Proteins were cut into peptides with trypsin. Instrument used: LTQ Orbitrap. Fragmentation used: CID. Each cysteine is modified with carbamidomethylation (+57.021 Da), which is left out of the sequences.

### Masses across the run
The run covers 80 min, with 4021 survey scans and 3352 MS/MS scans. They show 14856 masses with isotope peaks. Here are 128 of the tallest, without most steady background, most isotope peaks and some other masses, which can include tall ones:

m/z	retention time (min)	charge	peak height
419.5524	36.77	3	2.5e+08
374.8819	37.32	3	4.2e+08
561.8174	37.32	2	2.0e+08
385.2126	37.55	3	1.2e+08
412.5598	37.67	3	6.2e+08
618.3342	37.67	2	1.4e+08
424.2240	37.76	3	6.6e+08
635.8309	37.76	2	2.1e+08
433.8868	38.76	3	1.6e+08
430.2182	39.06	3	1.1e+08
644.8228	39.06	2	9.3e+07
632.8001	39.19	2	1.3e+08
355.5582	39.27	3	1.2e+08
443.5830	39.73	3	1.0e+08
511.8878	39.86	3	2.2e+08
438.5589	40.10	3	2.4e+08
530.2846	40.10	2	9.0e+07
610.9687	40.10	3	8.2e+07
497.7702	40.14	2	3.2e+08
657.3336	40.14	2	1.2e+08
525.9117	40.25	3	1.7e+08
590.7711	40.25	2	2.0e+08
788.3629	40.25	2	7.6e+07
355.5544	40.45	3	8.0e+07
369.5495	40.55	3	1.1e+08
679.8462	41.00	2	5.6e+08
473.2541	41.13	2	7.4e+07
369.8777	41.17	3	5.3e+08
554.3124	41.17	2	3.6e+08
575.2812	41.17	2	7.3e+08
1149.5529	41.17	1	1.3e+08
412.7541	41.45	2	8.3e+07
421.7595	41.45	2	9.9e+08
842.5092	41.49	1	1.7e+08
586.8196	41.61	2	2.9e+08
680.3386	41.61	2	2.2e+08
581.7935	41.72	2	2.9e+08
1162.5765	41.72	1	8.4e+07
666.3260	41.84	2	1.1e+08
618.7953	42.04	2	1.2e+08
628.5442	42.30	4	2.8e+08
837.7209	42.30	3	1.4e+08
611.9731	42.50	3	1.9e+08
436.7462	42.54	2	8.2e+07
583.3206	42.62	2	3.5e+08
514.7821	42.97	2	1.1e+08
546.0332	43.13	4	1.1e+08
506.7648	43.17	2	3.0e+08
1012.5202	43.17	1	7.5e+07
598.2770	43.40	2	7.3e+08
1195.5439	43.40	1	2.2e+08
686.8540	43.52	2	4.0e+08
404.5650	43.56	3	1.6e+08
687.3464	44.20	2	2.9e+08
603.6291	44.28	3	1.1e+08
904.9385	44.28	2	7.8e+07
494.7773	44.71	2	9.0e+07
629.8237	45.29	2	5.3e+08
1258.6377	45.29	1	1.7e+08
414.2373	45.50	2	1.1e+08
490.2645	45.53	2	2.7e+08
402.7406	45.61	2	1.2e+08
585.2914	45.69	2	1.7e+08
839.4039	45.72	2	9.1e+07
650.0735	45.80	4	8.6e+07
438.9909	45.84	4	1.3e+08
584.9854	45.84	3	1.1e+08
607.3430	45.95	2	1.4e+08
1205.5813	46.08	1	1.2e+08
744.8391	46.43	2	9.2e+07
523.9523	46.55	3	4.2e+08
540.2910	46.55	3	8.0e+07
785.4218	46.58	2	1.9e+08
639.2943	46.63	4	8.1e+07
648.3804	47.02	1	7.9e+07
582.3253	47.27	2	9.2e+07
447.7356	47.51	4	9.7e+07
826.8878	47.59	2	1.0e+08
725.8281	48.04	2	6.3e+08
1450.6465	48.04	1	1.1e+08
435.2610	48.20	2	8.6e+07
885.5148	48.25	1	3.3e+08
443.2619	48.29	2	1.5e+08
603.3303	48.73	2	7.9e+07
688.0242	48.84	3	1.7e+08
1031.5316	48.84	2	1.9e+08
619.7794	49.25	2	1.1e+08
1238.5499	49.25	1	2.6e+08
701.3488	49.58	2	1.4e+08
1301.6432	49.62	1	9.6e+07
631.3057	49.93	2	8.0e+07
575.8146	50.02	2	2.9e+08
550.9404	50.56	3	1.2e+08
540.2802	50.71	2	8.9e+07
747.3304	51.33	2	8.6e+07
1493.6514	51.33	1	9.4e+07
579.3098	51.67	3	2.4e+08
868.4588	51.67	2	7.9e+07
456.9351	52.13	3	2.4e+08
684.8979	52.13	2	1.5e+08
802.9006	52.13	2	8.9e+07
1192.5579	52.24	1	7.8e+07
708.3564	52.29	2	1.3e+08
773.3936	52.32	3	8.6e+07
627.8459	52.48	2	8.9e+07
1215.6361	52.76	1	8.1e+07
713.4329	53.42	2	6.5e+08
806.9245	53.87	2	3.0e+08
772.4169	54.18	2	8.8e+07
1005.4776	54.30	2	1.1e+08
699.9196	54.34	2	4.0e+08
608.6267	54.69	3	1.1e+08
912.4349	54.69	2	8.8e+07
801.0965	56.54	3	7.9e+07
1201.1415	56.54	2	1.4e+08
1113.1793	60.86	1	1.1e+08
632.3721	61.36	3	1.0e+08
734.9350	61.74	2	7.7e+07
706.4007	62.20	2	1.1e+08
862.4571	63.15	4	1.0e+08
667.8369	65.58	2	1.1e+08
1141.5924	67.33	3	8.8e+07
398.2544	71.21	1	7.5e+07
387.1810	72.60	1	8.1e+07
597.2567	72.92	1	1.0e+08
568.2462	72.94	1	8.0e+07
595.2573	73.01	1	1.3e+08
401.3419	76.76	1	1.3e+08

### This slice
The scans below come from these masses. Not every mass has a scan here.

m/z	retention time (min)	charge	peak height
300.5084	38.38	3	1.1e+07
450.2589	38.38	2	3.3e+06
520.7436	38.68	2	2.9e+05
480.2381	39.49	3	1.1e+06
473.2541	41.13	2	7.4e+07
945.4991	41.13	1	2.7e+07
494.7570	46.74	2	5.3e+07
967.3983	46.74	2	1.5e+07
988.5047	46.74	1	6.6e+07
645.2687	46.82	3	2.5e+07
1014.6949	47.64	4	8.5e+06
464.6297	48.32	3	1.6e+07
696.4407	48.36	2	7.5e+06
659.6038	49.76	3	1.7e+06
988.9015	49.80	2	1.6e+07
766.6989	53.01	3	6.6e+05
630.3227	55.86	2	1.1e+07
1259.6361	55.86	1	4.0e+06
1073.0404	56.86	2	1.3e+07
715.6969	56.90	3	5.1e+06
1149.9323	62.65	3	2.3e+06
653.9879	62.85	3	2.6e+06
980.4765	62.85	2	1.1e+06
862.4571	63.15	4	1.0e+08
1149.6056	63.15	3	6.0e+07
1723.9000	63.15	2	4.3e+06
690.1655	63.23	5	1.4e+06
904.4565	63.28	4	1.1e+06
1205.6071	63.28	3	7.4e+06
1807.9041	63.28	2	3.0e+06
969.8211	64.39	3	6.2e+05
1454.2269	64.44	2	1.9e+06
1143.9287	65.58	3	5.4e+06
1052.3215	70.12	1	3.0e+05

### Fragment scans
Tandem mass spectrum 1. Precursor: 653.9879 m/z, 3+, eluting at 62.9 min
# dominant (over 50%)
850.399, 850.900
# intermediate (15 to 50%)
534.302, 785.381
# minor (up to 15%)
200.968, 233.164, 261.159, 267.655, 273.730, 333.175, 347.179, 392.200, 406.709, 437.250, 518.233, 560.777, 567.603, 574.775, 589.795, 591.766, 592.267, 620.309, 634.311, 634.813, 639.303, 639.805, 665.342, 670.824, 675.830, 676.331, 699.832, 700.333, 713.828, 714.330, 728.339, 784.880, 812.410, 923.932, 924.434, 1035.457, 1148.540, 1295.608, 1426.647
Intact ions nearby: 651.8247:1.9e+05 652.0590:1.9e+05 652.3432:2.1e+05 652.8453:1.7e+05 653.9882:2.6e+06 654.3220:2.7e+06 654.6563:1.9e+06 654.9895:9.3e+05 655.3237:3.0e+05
Assignments:
437.250	y3
534.302	y4
267.655	y4^2
665.342	y5
333.175	y5^2
812.410	y6
406.709	y6^2
670.824	y10^2
728.339	y11^2
784.880	y12^2
850.399	y13^2
923.932	y14^2
261.159	b2
392.200	b3
620.309	b5
1035.457	b8
518.233	b8^2
1148.540	b9
574.775	b9^2
1295.608	b10
1426.647	b11
713.828	b11^2
639.303	b10-H2O^2
233.164	a2
639.805	b10-H2O^2+i
714.330	b11^2+i
785.381	y12^2+i
850.900	y13^2+i
924.434	y14^2+i
ID: LFMLDYHDIFMPYVR 0.99

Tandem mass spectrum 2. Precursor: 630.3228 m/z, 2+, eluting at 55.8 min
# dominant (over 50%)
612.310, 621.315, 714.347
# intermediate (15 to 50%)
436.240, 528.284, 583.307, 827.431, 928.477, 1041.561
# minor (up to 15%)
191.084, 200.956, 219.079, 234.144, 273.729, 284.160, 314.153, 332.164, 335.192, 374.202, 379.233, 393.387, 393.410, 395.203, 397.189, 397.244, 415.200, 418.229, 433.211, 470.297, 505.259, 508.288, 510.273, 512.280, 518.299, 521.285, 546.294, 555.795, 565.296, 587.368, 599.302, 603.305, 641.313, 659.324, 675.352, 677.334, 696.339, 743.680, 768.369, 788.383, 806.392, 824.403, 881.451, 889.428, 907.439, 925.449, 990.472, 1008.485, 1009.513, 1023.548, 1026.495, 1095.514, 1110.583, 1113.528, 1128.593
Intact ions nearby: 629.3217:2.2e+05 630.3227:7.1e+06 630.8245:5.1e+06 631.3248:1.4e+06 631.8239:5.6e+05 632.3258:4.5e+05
Assignments:
234.144	y2
335.192	y3
436.240	y4
583.307	y5
714.347	y6
827.431	y7
928.477	y8
1041.561	y9
521.285	y9^2
1128.593	y10
219.079	b2
332.164	b3
433.211	b4
546.294	b5
677.334	b6
824.403	b7
925.449	b8
1026.495	b9
1113.528	b10
418.229	y4-H2O
565.296	y5-H2O
696.339	y6-H2O
1023.548	y9-H2O
512.280	y9-H2O^2
1110.583	y10-H2O
555.795	y10-H2O^2
314.153	b3-H2O
415.200	b4-H2O
528.284	b5-H2O
659.324	b6-H2O
806.392	b7-H2O
907.439	b8-H2O
1008.485	b9-H2O
1095.514	b10-H2O
191.084	a2
518.299	a5
621.315	precursor-H2O^2
ID: MSLTLMFTTSK 0.99

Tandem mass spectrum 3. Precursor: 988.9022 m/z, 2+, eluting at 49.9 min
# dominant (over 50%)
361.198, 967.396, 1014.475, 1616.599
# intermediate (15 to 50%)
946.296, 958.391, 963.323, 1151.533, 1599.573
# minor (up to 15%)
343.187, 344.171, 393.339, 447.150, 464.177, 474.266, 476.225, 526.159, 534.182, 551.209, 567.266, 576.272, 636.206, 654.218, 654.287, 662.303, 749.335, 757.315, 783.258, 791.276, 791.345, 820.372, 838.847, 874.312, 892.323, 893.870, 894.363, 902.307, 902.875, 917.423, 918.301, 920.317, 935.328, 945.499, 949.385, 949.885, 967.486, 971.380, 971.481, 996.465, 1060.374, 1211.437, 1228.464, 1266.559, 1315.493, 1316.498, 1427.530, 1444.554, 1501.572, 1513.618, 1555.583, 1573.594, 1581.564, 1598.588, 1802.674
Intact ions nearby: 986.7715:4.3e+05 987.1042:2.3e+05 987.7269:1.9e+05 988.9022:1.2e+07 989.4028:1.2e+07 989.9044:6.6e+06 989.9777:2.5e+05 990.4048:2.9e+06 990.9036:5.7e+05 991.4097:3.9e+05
Assignments:
361.198	y2
476.225	y3
662.303	y4
749.335	y5
820.372	y6
917.423	y7
1014.475	y8
1151.533	y9
576.272	y9^2
1266.559	y10
1513.618	y12
757.315	y12^2
838.847	y13^2
902.875	y14^2
464.177	b3
551.209	b4
963.323	b7
1060.374	b8
1228.464	b10
1315.493	b11
1501.572	b12
1616.599	b13
1802.674	b14
343.187	y2-H2O
344.171	y2-NH3
996.465	y8-H2O
567.266	y9-H2O^2
893.870	y14-H2O^2
894.363	y14-NH3^2
447.150	b3-NH3
534.182	b4-NH3
946.296	b7-NH3
1211.437	b10-NH3
1598.588	b13-H2O
1599.573	b13-NH3
935.328	a7
526.159	internal-YSCD
654.287	internal-PPASWD
1316.498	b11+i
ID: [Carbamyl]-EQYSCDHPPASWDWR 0.85

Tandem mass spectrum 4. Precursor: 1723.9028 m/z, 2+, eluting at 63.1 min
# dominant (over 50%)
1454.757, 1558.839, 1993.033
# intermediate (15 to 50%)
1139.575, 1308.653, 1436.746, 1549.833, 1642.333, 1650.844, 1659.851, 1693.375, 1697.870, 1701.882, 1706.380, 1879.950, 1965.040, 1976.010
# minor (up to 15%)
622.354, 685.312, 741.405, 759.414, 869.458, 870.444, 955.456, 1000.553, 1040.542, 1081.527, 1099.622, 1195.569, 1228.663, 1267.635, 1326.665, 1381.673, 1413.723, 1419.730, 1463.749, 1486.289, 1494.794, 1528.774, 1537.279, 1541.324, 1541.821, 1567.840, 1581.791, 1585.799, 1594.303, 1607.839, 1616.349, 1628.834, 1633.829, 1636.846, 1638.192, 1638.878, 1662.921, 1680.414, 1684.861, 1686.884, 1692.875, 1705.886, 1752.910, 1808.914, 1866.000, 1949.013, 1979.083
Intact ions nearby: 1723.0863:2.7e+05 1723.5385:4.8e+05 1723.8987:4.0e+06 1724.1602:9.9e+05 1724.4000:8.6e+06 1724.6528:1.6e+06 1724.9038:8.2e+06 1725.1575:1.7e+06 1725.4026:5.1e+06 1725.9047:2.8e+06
Assignments:
622.354	y5
759.414	y6
1000.553	y8
1099.622	y9
1228.663	y10
1454.757	y12
1567.840	y13
1638.878	y14
1752.910	y15
1866.000	y16
1979.083	y17
1558.839	y29^2
1616.349	y30^2
955.456	b9
1139.575	b11
1267.635	b13
1381.673	b14
1581.791	b16
1808.914	b18
1879.950	b19
1993.033	b20
1463.749	b28^2
1537.279	b29^2
1594.303	b30^2
1650.844	b31^2
741.405	y6-H2O
869.458	y7-H2O
870.444	y7-NH3
1436.746	y12-H2O
1549.833	y13-H2O
1607.839	y30-NH3^2
1976.010	b20-NH3
1528.774	b29-NH3^2
1585.799	b30-NH3^2
1642.333	b31-NH3^2
1965.040	a20
ID: TNDRPSIGNLAGANSLLNALPEEVIQHTFNLK 0.99

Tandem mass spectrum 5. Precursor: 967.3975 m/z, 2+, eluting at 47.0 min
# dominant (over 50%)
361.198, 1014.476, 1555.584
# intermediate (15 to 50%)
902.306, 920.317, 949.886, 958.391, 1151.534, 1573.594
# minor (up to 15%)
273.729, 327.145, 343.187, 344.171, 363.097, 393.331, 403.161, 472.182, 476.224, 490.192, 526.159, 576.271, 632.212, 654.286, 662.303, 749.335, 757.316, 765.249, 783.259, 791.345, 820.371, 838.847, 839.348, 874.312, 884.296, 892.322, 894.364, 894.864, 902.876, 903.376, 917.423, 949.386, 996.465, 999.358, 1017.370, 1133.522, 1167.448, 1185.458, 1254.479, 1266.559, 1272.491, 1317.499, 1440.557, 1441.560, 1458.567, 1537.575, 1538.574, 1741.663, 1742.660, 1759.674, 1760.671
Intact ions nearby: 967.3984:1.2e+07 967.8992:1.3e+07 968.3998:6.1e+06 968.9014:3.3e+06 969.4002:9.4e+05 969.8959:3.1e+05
Compared with scan 3, this peptide measures about 43.01 Da lighter. The peaks in common include that scan's y7, y8, y9, y9^2, y10, y12^2, y13^2 and y14^2. Shifted by that mass: that scan's b7 to 920.317, b8 to 1017.370, b10 to 1185.458, b11 to 1272.491, b12 to 1458.567.
Assignments:
361.198	y2
476.224	y3
662.303	y4
749.335	y5
820.371	y6
917.423	y7
1014.476	y8
1151.534	y9
576.271	y9^2
1266.559	y10
757.316	y12^2
838.847	y13^2
902.876	y14^2
783.259	b6
920.317	b7
1017.370	b8
1185.458	b10
1272.491	b11
1458.567	b12
1573.594	b13
1759.674	b14
343.187	y2-H2O
344.171	y2-NH3
996.465	y8-H2O
1133.522	y9-H2O
894.364	y14-NH3^2
403.161	b3-H2O
490.192	b4-H2O
765.249	b6-H2O
902.306	b7-H2O
999.358	b8-H2O
1167.448	b10-H2O
1254.479	b11-H2O
1440.557	b12-H2O
1555.584	b13-H2O
1741.663	b14-H2O
1742.660	b14-NH3
892.322	a7
958.391	precursor-H2O^2
363.097	internal-SCD
526.159	internal-YSCD
654.286	internal-PPASWD
839.348	y13^2+i
894.864	y14-NH3^2+i
903.376	y14^2+i
1441.560	b12-H2O+i
1760.671	b14+i
ID: EQYSCDHPPASWDWR 0.99

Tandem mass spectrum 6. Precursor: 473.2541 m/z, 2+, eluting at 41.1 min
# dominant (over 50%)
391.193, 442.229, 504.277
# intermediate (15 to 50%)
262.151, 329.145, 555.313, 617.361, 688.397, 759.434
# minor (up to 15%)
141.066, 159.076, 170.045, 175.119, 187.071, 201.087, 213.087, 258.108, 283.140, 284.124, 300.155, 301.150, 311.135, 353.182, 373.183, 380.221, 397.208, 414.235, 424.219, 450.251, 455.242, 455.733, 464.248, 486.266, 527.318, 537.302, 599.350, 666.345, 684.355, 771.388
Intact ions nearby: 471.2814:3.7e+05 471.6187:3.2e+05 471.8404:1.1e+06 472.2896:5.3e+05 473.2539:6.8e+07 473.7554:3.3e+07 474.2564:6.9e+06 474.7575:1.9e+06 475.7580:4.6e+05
Assignments:
175.119	y1
262.151	y2
391.193	y3
504.277	y4
617.361	y5
688.397	y6
759.434	y7
380.221	y7^2
187.071	b2
258.108	b3
329.145	b4
442.229	b5
555.313	b6
684.355	b7
771.388	b8
373.183	y3-H2O
486.266	y4-H2O
599.350	y5-H2O
311.135	b4-H2O
424.219	b5-H2O
537.302	b6-H2O
666.345	b7-H2O
159.076	a2
301.150	a4
414.235	a5
527.318	a6
464.248	precursor-H2O^2
201.087	internal-EA
ID: GEAALLESR 0.99

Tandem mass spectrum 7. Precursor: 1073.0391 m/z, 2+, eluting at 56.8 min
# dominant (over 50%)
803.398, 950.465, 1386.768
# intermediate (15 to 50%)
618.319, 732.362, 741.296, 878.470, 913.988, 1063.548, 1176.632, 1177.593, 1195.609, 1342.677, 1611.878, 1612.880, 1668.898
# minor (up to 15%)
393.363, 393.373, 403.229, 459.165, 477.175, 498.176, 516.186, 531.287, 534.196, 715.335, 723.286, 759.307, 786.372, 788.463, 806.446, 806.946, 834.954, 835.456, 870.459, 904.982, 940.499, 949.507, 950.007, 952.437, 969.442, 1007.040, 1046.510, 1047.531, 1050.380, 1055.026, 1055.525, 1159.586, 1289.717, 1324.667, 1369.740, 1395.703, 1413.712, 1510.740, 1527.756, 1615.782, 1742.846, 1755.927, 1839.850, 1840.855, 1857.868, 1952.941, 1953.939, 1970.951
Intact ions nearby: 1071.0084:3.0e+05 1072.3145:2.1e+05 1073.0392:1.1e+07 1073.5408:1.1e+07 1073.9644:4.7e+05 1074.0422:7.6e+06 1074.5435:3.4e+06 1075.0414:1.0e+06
Assignments:
403.229	y3
531.287	y4
618.319	y5
732.362	y6
803.398	y7
950.465	y8
1063.548	y9
1176.632	y10
1289.717	y11
1386.768	y12
1611.878	y14
806.446	y14^2
1668.898	y15
834.954	y15^2
1755.927	y16
878.470	y16^2
913.988	y17^2
949.507	y18^2
477.175	b5
534.196	b6
759.307	b8
969.442	b10
1195.609	b12
1342.677	b13
1413.712	b14
1527.756	b15
1742.846	b17
1857.868	b18
1970.951	b19
715.335	y6-NH3
786.372	y7-NH3
1369.740	y12-NH3
904.982	y17-H2O^2
940.499	y18-H2O^2
459.165	b5-H2O
516.186	b6-H2O
741.296	b8-H2O
1177.593	b12-H2O
1324.667	b13-H2O
1395.703	b14-H2O
1510.740	b15-NH3
1839.850	b18-H2O
1840.855	b18-NH3
1952.941	b19-H2O
1953.939	b19-NH3
806.946	y14^2+i
835.456	y15^2+i
950.007	y18^2+i
1612.880	y14+i
ID: SCAASGPQPLLLFANSQDIR 0.99

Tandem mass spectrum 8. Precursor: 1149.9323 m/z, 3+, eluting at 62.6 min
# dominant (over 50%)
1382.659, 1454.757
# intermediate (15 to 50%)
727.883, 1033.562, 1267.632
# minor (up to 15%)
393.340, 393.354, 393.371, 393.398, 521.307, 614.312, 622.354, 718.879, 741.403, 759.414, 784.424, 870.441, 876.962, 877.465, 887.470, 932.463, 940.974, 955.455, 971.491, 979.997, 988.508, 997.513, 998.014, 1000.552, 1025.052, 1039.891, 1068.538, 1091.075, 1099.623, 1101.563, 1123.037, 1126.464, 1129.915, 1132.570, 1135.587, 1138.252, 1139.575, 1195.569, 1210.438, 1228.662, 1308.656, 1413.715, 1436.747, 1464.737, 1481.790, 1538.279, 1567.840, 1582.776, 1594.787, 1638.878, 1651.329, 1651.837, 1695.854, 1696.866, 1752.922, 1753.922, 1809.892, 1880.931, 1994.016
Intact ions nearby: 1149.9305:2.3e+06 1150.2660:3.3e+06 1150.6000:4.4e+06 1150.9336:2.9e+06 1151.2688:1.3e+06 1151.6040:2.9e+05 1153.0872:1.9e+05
Against scan 4, this peptide measures about 0.98 Da heavier. Shared peaks include scan 4's y6, y8, y9, y10, y12, y13, y14 and y15. Moved by the same mass: scan 4's b14 to 1382.659, b16 to 1582.776, b18 to 1809.892, b19 to 1880.931, b20 to 1994.016.
Assignments:
521.307	y4
622.354	y5
759.414	y6
887.470	y7
1000.552	y8
1099.623	y9
1228.662	y10
1454.757	y12
727.883	y12^2
1567.840	y13
784.424	y13^2
1638.878	y14
1752.922	y15
876.962	y15^2
1033.562	y18^2
1091.075	y19^2
1039.891	y29^3
955.455	b9
1068.538	b10
1139.575	b11
1267.632	b13
1382.659	b14
1582.776	b16
1695.854	b17
1809.892	b18
1880.931	b19
940.974	b19^2
1994.016	b20
997.513	b20^2
1413.715	b27^2
1594.787	b30^2
1651.329	b31^2
741.403	y6-H2O
870.441	y7-NH3
1436.747	y12-H2O
718.879	y12-H2O^2
1025.052	y18-NH3^2
932.463	b19-NH3^2
988.508	b20-H2O^2
1101.563	b22-H2O^2
877.465	y15^2+i
998.014	b20^2+i
1651.837	b31^2+i
1696.866	b17+i
1753.922	y15+i
ID: TNDRPSIGNLAGAN[Deamidated]SLLNALPEEVIQHTFNLK 0.99

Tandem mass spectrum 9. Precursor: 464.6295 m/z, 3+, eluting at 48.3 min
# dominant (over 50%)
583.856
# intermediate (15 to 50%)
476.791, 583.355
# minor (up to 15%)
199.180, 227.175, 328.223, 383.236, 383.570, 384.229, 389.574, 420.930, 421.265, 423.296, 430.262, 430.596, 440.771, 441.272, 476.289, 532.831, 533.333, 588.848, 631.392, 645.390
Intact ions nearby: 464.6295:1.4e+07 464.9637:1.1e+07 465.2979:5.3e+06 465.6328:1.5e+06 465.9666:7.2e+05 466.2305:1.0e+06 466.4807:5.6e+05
Assignments:
384.229	y7^2
440.771	y8^2
476.289	y9^2
532.831	y10^2
583.355	y11^2
227.175	b2
328.223	b3
423.296	b4-H2O
199.180	a2
ID: LITLAIPVNKPGR 0.90

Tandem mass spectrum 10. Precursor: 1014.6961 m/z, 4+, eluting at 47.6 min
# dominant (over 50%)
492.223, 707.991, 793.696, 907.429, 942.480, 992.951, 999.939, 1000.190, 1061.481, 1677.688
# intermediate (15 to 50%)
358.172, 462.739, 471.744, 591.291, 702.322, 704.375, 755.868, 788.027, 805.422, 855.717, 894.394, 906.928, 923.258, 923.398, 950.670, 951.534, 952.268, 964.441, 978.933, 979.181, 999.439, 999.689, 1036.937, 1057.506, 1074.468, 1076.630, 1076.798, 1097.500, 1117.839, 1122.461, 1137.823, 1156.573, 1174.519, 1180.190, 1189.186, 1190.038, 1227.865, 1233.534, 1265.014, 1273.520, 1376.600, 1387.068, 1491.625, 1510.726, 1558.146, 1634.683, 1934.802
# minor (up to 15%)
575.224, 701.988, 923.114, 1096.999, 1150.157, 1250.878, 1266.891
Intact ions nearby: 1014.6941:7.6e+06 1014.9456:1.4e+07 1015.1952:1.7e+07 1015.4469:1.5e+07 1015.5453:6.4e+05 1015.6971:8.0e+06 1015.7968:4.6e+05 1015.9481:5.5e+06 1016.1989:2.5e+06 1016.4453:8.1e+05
Assignments:
492.223	y4
591.291	y5
704.375	y6
805.422	y7
942.480	y8
471.744	y8^2
1057.506	y9
1156.573	y10
1510.726	y13
755.868	y13^2
906.928	y16^2
964.441	y17^2
992.951	y18^2
1061.481	y19^2
707.991	y19^3
1096.999	y20^2
1190.038	y21^2
793.696	y21^3
855.717	y23^3
1180.190	y32^3
1233.534	y33^3
358.172	b3
575.224	b5
1376.600	b12
1491.625	b13
1677.688	b15
1934.802	b17
1122.461	b20^2
1273.520	b23^2
462.739	y8-H2O^2
1265.014	b23-NH3^2
907.429	y16^2+i
1097.500	y20^2+i
ID: [Carbamyl]-TNVCGMIQGTRDDADWAHGDSSQPEQVDHTLVGQCK 0.45

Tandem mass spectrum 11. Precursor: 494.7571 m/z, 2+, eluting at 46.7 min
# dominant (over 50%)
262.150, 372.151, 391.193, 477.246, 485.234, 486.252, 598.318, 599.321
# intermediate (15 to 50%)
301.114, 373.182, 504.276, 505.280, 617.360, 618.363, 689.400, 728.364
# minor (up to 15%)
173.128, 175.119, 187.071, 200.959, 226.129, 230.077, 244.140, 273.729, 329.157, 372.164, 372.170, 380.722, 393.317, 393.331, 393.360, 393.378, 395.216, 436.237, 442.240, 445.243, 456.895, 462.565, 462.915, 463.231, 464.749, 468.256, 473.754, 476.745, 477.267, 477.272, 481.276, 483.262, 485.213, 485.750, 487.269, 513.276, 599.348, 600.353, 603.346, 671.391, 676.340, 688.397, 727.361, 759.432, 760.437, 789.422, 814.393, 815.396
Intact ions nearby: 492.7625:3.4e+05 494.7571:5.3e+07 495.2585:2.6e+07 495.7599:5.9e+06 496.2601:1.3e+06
Compared with scan 6, this peptide measures about 43.01 Da heavier. The peaks in common include that scan's y1, y2, y3, y4, y5, y6 and y7. Shifted by that mass: scan 6's b2 to 230.077, b3 to 301.114, b4 to 372.151, b5 to 485.234, b6 to 598.318.
Assignments:
175.119	y1
262.150	y2
391.193	y3
504.276	y4
617.360	y5
688.397	y6
759.432	y7
230.077	b2
301.114	b3
372.151	b4
485.234	b5
598.318	b6
727.361	b7
814.393	b8
244.140	y2-H2O
373.182	y3-H2O
599.348	y5-H2O
485.750	precursor-H2O^2
ID: [Carbamyl]-GEAALLESR 0.90

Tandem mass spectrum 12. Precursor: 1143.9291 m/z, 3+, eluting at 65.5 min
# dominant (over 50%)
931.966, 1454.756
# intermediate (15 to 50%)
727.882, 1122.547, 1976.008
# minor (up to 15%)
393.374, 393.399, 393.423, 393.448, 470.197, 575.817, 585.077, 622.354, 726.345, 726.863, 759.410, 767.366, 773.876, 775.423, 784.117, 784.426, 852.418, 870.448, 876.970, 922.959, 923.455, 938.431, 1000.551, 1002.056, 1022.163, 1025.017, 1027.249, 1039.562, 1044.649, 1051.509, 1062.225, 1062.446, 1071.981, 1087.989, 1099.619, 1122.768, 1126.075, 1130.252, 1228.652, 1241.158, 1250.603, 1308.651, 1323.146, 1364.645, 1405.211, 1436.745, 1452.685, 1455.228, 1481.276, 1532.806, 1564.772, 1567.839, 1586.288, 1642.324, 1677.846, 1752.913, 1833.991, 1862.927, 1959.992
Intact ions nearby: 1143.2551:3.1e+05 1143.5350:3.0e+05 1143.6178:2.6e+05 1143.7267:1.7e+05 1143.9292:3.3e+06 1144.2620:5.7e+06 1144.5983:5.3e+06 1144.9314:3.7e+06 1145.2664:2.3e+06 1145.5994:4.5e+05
Relative to scan 4, this peptide measures about 17.03 Da lighter. Recurring here: scan 4's y5, y6, y8, y9, y10, y12, y13 and y15. Moved by the same mass: that scan's b9 to 938.431, b11 to 1122.547, b13 to 1250.603, b14 to 1364.645, b16 to 1564.772.
Assignments:
622.354	y5
759.410	y6
1000.551	y8
1099.619	y9
1228.652	y10
1454.756	y12
727.882	y12^2
1567.839	y13
784.426	y13^2
1752.913	y15
876.970	y15^2
1039.562	y29^3
470.197	b4
767.366	b7
938.431	b9
1051.509	b10
1122.547	b11
1250.603	b13
1364.645	b14
726.345	b15^2
1564.772	b16
1677.846	b17
1862.927	b19
931.966	b19^2
1976.008	b20
1455.228	b28^2
1642.324	b31^2
870.448	y7-NH3
1436.745	y12-H2O
775.423	y13-H2O^2
773.876	b16-H2O^2
922.959	b19-H2O^2
923.455	b19-NH3^2
ID: TN[Ammonia-loss]DRPSIGNLAGANSLLNALPEEVIQHTFNLK 0.70

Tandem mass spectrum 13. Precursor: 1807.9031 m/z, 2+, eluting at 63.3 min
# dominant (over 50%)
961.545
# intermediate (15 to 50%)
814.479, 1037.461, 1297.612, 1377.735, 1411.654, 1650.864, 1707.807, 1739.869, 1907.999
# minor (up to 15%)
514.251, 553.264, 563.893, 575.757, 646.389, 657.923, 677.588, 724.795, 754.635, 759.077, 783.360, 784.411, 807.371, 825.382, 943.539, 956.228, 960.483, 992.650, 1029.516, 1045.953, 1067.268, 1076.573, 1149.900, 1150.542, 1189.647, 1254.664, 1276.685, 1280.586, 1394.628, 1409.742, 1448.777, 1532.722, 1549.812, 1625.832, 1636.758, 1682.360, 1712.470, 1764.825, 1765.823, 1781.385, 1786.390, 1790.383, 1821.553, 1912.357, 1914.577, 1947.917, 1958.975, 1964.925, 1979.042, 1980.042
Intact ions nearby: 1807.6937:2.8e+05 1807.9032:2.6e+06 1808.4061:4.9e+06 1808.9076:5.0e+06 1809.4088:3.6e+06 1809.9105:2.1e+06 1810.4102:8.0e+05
Assignments:
646.389	y5
814.479	y7
961.545	y8
1076.573	y9
1189.647	y10
1276.685	y11
1377.735	y12
1448.777	y13
1549.812	y14
1650.864	y15
1907.999	y18
1979.042	y19
1682.360	y32^2
825.382	b8
1037.461	b10
1150.542	b11
1297.612	b12
1411.654	b13
1636.758	b15
1707.807	b16
1764.825	b17
1964.925	b19
943.539	y8-H2O
807.371	b8-H2O
1280.586	b12-NH3
1394.628	b13-NH3
1947.917	b19-NH3
1765.823	b17+i
1980.042	y19+i
ID: HNIGQTSSPDIFNPQAGSITTATSLDFPALSWLK 0.99

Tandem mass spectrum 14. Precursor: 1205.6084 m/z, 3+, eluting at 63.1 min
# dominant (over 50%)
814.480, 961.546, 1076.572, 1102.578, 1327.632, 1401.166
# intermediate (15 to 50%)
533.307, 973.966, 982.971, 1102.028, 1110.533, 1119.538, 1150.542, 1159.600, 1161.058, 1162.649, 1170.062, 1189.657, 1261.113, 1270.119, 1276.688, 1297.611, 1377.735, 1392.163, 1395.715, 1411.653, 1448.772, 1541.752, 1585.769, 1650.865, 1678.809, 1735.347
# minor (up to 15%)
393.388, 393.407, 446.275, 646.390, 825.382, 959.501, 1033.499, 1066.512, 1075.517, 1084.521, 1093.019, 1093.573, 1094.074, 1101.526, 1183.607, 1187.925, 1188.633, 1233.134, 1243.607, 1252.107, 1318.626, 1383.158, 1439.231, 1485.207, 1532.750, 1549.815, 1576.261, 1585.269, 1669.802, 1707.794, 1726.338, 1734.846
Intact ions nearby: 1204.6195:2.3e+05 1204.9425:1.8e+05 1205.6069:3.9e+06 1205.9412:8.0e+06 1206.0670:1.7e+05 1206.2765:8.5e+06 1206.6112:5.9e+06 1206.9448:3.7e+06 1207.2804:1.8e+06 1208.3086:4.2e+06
Same neutral mass as scan 13, in a different charge state and at about the same time. The peaks in common include scan 13's y8, y9, y10, y11, y12, y13, y14 and y15.
Assignments:
446.275	y3
533.307	y4
646.390	y5
814.480	y7
961.546	y8
1076.572	y9
1189.657	y10
1276.688	y11
1377.735	y12
1448.772	y13
1549.815	y14
1650.865	y15
1102.578	y21^2
1159.600	y22^2
1233.134	y23^2
1395.715	y26^2
1439.231	y27^2
825.382	b8
1150.542	b11
1297.611	b12
1411.653	b13
1707.794	b16
982.971	b19^2
1033.499	b20^2
1119.538	b22^2
1170.062	b23^2
1270.119	b25^2
1327.632	b26^2
1401.166	b27^2
1485.207	b29^2
1541.752	b30^2
1585.269	b31^2
1734.846	b33^2
1093.573	y21-H2O^2
1094.074	y21-NH3^2
973.966	b19-H2O^2
1110.533	b22-H2O^2
1161.058	b23-H2O^2
1261.113	b25-H2O^2
1318.626	b26-H2O^2
1392.163	b27-H2O^2
1532.750	b30-H2O^2
1576.261	b31-H2O^2
1669.802	b32-NH3^2
1726.338	b33-NH3^2
1585.769	b31^2+i
1735.347	b33^2+i
ID: HNIGQTSSPDIFNPQAGSITTATSLDFPALSWLK 0.99

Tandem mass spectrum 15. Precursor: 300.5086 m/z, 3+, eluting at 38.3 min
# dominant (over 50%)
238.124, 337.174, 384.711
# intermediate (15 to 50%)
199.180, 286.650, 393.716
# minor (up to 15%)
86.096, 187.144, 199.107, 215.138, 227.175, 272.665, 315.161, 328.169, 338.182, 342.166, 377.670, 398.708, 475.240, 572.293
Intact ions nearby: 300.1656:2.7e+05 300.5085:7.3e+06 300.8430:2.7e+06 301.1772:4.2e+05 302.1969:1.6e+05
Assignments:
338.182	y2
475.240	y3
238.124	y3^2
572.293	y4
286.650	y4^2
337.174	y5^2
393.716	y6^2
227.175	b2
328.169	y5-H2O^2
384.711	y6-H2O^2
272.665	b5-H2O^2
199.180	a2
187.144	internal-LT-CO
199.107	internal-TP
215.138	internal-LT
86.096	immonium L/I
ID: LLTPHYR 0.99

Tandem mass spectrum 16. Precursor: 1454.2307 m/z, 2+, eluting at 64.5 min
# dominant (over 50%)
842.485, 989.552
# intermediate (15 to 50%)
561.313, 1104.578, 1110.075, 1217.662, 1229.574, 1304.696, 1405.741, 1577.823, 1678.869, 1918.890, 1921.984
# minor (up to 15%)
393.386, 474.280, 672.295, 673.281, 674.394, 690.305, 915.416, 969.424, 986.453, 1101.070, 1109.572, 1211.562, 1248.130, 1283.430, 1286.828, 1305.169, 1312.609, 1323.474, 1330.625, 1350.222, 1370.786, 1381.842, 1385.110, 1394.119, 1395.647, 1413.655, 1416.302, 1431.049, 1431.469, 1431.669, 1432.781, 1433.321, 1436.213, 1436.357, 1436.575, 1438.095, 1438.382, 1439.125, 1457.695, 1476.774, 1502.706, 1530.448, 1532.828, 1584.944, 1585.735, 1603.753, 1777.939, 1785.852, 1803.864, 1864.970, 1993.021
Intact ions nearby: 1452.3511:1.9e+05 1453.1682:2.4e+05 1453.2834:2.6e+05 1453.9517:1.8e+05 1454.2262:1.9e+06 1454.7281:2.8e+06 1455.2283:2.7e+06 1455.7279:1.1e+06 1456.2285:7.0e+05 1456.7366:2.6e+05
Assignments:
474.280	y3
561.313	y4
674.394	y5
842.485	y7
989.552	y8
1104.578	y9
1217.662	y10
1304.696	y11
1405.741	y12
1476.774	y13
1577.823	y14
1678.869	y15
1777.939	y16
1864.970	y17
1921.984	y18
1993.021	y19
1109.572	y21^2
1248.130	y23^2
690.305	b6
915.416	b8
986.453	b9
1229.574	b12
1330.625	b13
1431.669	b14
1502.706	b15
1603.753	b16
1803.864	b18
1918.890	b19
672.295	b6-H2O
673.281	b6-NH3
969.424	b9-NH3
1211.562	b12-H2O
1312.609	b13-H2O
1413.655	b14-H2O
1585.735	b16-H2O
1785.852	b18-H2O
1110.075	y21^2+i
ID: SPDIYNPQAGSVTTATSLDFPALSWLR 0.99

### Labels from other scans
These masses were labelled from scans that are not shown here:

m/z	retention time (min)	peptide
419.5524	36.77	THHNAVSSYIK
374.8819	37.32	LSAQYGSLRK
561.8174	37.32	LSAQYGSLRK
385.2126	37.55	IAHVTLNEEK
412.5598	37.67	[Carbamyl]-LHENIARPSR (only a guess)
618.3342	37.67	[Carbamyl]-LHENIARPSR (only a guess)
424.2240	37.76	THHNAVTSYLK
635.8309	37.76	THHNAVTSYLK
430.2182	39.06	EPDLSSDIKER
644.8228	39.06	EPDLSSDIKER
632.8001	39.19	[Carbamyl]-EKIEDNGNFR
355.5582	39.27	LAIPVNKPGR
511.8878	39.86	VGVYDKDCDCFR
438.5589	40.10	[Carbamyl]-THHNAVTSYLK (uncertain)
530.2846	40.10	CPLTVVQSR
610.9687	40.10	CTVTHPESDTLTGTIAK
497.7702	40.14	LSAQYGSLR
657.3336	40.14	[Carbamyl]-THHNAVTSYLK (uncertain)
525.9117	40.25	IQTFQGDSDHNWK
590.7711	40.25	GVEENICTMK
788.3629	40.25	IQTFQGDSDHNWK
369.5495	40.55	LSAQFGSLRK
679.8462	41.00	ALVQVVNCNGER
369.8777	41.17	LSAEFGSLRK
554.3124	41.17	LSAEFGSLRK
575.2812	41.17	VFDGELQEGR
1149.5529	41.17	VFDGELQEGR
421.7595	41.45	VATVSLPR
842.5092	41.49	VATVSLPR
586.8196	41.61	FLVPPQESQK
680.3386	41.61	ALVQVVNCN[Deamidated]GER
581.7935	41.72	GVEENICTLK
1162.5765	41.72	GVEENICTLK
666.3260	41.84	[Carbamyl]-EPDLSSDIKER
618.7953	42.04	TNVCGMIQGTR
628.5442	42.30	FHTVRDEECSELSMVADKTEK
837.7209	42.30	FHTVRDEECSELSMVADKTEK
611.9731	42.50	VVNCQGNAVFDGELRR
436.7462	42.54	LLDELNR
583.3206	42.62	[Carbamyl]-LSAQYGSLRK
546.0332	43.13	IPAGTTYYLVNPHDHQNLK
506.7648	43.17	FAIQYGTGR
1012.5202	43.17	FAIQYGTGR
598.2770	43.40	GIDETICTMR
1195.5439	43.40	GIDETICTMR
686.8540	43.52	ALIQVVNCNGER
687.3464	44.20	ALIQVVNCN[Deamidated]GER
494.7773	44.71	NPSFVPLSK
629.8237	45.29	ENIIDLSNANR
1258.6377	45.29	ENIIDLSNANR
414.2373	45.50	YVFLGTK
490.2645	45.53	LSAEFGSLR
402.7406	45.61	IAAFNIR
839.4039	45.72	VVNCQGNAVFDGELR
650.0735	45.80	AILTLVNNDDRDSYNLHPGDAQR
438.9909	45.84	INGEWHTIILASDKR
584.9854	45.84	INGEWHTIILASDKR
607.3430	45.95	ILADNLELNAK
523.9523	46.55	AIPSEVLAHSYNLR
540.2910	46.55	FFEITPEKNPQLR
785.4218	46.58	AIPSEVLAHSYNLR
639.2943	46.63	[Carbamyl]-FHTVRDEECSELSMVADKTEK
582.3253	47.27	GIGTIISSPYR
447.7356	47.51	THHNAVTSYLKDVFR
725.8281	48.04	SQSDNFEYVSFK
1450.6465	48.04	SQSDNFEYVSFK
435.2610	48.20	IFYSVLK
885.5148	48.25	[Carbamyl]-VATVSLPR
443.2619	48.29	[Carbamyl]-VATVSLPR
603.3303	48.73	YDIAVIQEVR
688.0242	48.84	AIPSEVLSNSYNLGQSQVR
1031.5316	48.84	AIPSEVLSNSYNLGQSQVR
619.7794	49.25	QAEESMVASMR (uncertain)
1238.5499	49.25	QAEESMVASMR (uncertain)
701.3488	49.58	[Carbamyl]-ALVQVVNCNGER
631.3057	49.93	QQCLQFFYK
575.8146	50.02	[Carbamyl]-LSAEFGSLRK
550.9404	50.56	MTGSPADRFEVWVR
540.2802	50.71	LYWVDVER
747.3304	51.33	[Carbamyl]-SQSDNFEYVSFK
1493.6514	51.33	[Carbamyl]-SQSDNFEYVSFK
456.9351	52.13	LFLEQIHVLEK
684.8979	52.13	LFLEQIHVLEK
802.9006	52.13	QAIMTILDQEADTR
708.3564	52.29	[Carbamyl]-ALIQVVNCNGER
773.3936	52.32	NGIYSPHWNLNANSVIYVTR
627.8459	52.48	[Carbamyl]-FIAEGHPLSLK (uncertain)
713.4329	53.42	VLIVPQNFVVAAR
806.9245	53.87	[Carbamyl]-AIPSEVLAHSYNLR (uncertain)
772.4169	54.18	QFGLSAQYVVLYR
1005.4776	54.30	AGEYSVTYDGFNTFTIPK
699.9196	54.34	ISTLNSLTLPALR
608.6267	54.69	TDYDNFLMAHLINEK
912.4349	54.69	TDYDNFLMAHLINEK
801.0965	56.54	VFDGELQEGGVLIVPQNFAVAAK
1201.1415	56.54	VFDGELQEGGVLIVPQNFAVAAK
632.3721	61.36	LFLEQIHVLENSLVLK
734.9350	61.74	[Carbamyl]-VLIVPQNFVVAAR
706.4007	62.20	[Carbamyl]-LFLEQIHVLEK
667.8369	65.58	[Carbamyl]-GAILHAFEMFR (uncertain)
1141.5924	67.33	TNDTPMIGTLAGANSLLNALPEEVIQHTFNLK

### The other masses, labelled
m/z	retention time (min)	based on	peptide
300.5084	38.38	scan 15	LLTPHYR
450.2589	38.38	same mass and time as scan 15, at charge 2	LLTPHYR
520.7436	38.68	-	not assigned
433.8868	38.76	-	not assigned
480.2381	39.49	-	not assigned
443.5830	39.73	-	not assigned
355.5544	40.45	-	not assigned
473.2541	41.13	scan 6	GEAALLESR
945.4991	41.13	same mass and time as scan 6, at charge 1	GEAALLESR
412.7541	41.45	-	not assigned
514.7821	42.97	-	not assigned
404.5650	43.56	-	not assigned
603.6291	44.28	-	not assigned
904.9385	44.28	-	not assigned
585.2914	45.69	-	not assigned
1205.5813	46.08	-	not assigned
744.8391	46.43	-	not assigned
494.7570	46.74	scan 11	[Carbamyl]-GEAALLESR
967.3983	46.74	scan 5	EQYSCDHPPASWDWR
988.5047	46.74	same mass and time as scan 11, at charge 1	[Carbamyl]-GEAALLESR
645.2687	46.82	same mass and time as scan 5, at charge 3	EQYSCDHPPASWDWR
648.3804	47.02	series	likely a PEG-type polymer or detergent, one of a series with steps of C2H4O
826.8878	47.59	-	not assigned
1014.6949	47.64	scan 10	[Carbamyl]-TNVCGMIQGTRDDADWAHGDSSQPEQVDHTLVGQCK (only a guess)
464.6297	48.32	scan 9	LITLAIPVNKPGR
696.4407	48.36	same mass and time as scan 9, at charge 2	LITLAIPVNKPGR
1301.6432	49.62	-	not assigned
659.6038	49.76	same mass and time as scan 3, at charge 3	[Carbamyl]-EQYSCDHPPASWDWR
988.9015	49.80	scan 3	[Carbamyl]-EQYSCDHPPASWDWR
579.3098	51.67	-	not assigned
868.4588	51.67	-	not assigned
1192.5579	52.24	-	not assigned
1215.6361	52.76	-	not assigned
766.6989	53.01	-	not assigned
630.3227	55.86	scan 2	MSLTLMFTTSK
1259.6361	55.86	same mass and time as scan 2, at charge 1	MSLTLMFTTSK
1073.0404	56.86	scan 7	SCAASGPQPLLLFANSQDIR
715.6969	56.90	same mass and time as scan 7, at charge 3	SCAASGPQPLLLFANSQDIR
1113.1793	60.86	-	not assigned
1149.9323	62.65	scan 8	TNDRPSIGNLAGAN[Deamidated]SLLNALPEEVIQHTFNLK
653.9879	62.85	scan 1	LFMLDYHDIFMPYVR
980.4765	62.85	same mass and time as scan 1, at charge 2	LFMLDYHDIFMPYVR
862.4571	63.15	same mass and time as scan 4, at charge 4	TNDRPSIGNLAGANSLLNALPEEVIQHTFNLK
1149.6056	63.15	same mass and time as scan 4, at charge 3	TNDRPSIGNLAGANSLLNALPEEVIQHTFNLK
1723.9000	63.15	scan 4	TNDRPSIGNLAGANSLLNALPEEVIQHTFNLK
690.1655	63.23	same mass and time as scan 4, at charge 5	TNDRPSIGNLAGANSLLNALPEEVIQHTFNLK
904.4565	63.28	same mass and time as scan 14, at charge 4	HNIGQTSSPDIFNPQAGSITTATSLDFPALSWLK
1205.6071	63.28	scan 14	HNIGQTSSPDIFNPQAGSITTATSLDFPALSWLK
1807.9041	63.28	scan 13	HNIGQTSSPDIFNPQAGSITTATSLDFPALSWLK
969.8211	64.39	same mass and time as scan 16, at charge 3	SPDIYNPQAGSVTTATSLDFPALSWLR
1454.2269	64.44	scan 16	SPDIYNPQAGSVTTATSLDFPALSWLR
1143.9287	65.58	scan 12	TN[Ammonia-loss]DRPSIGNLAGANSLLNALPEEVIQHTFNLK (uncertain)
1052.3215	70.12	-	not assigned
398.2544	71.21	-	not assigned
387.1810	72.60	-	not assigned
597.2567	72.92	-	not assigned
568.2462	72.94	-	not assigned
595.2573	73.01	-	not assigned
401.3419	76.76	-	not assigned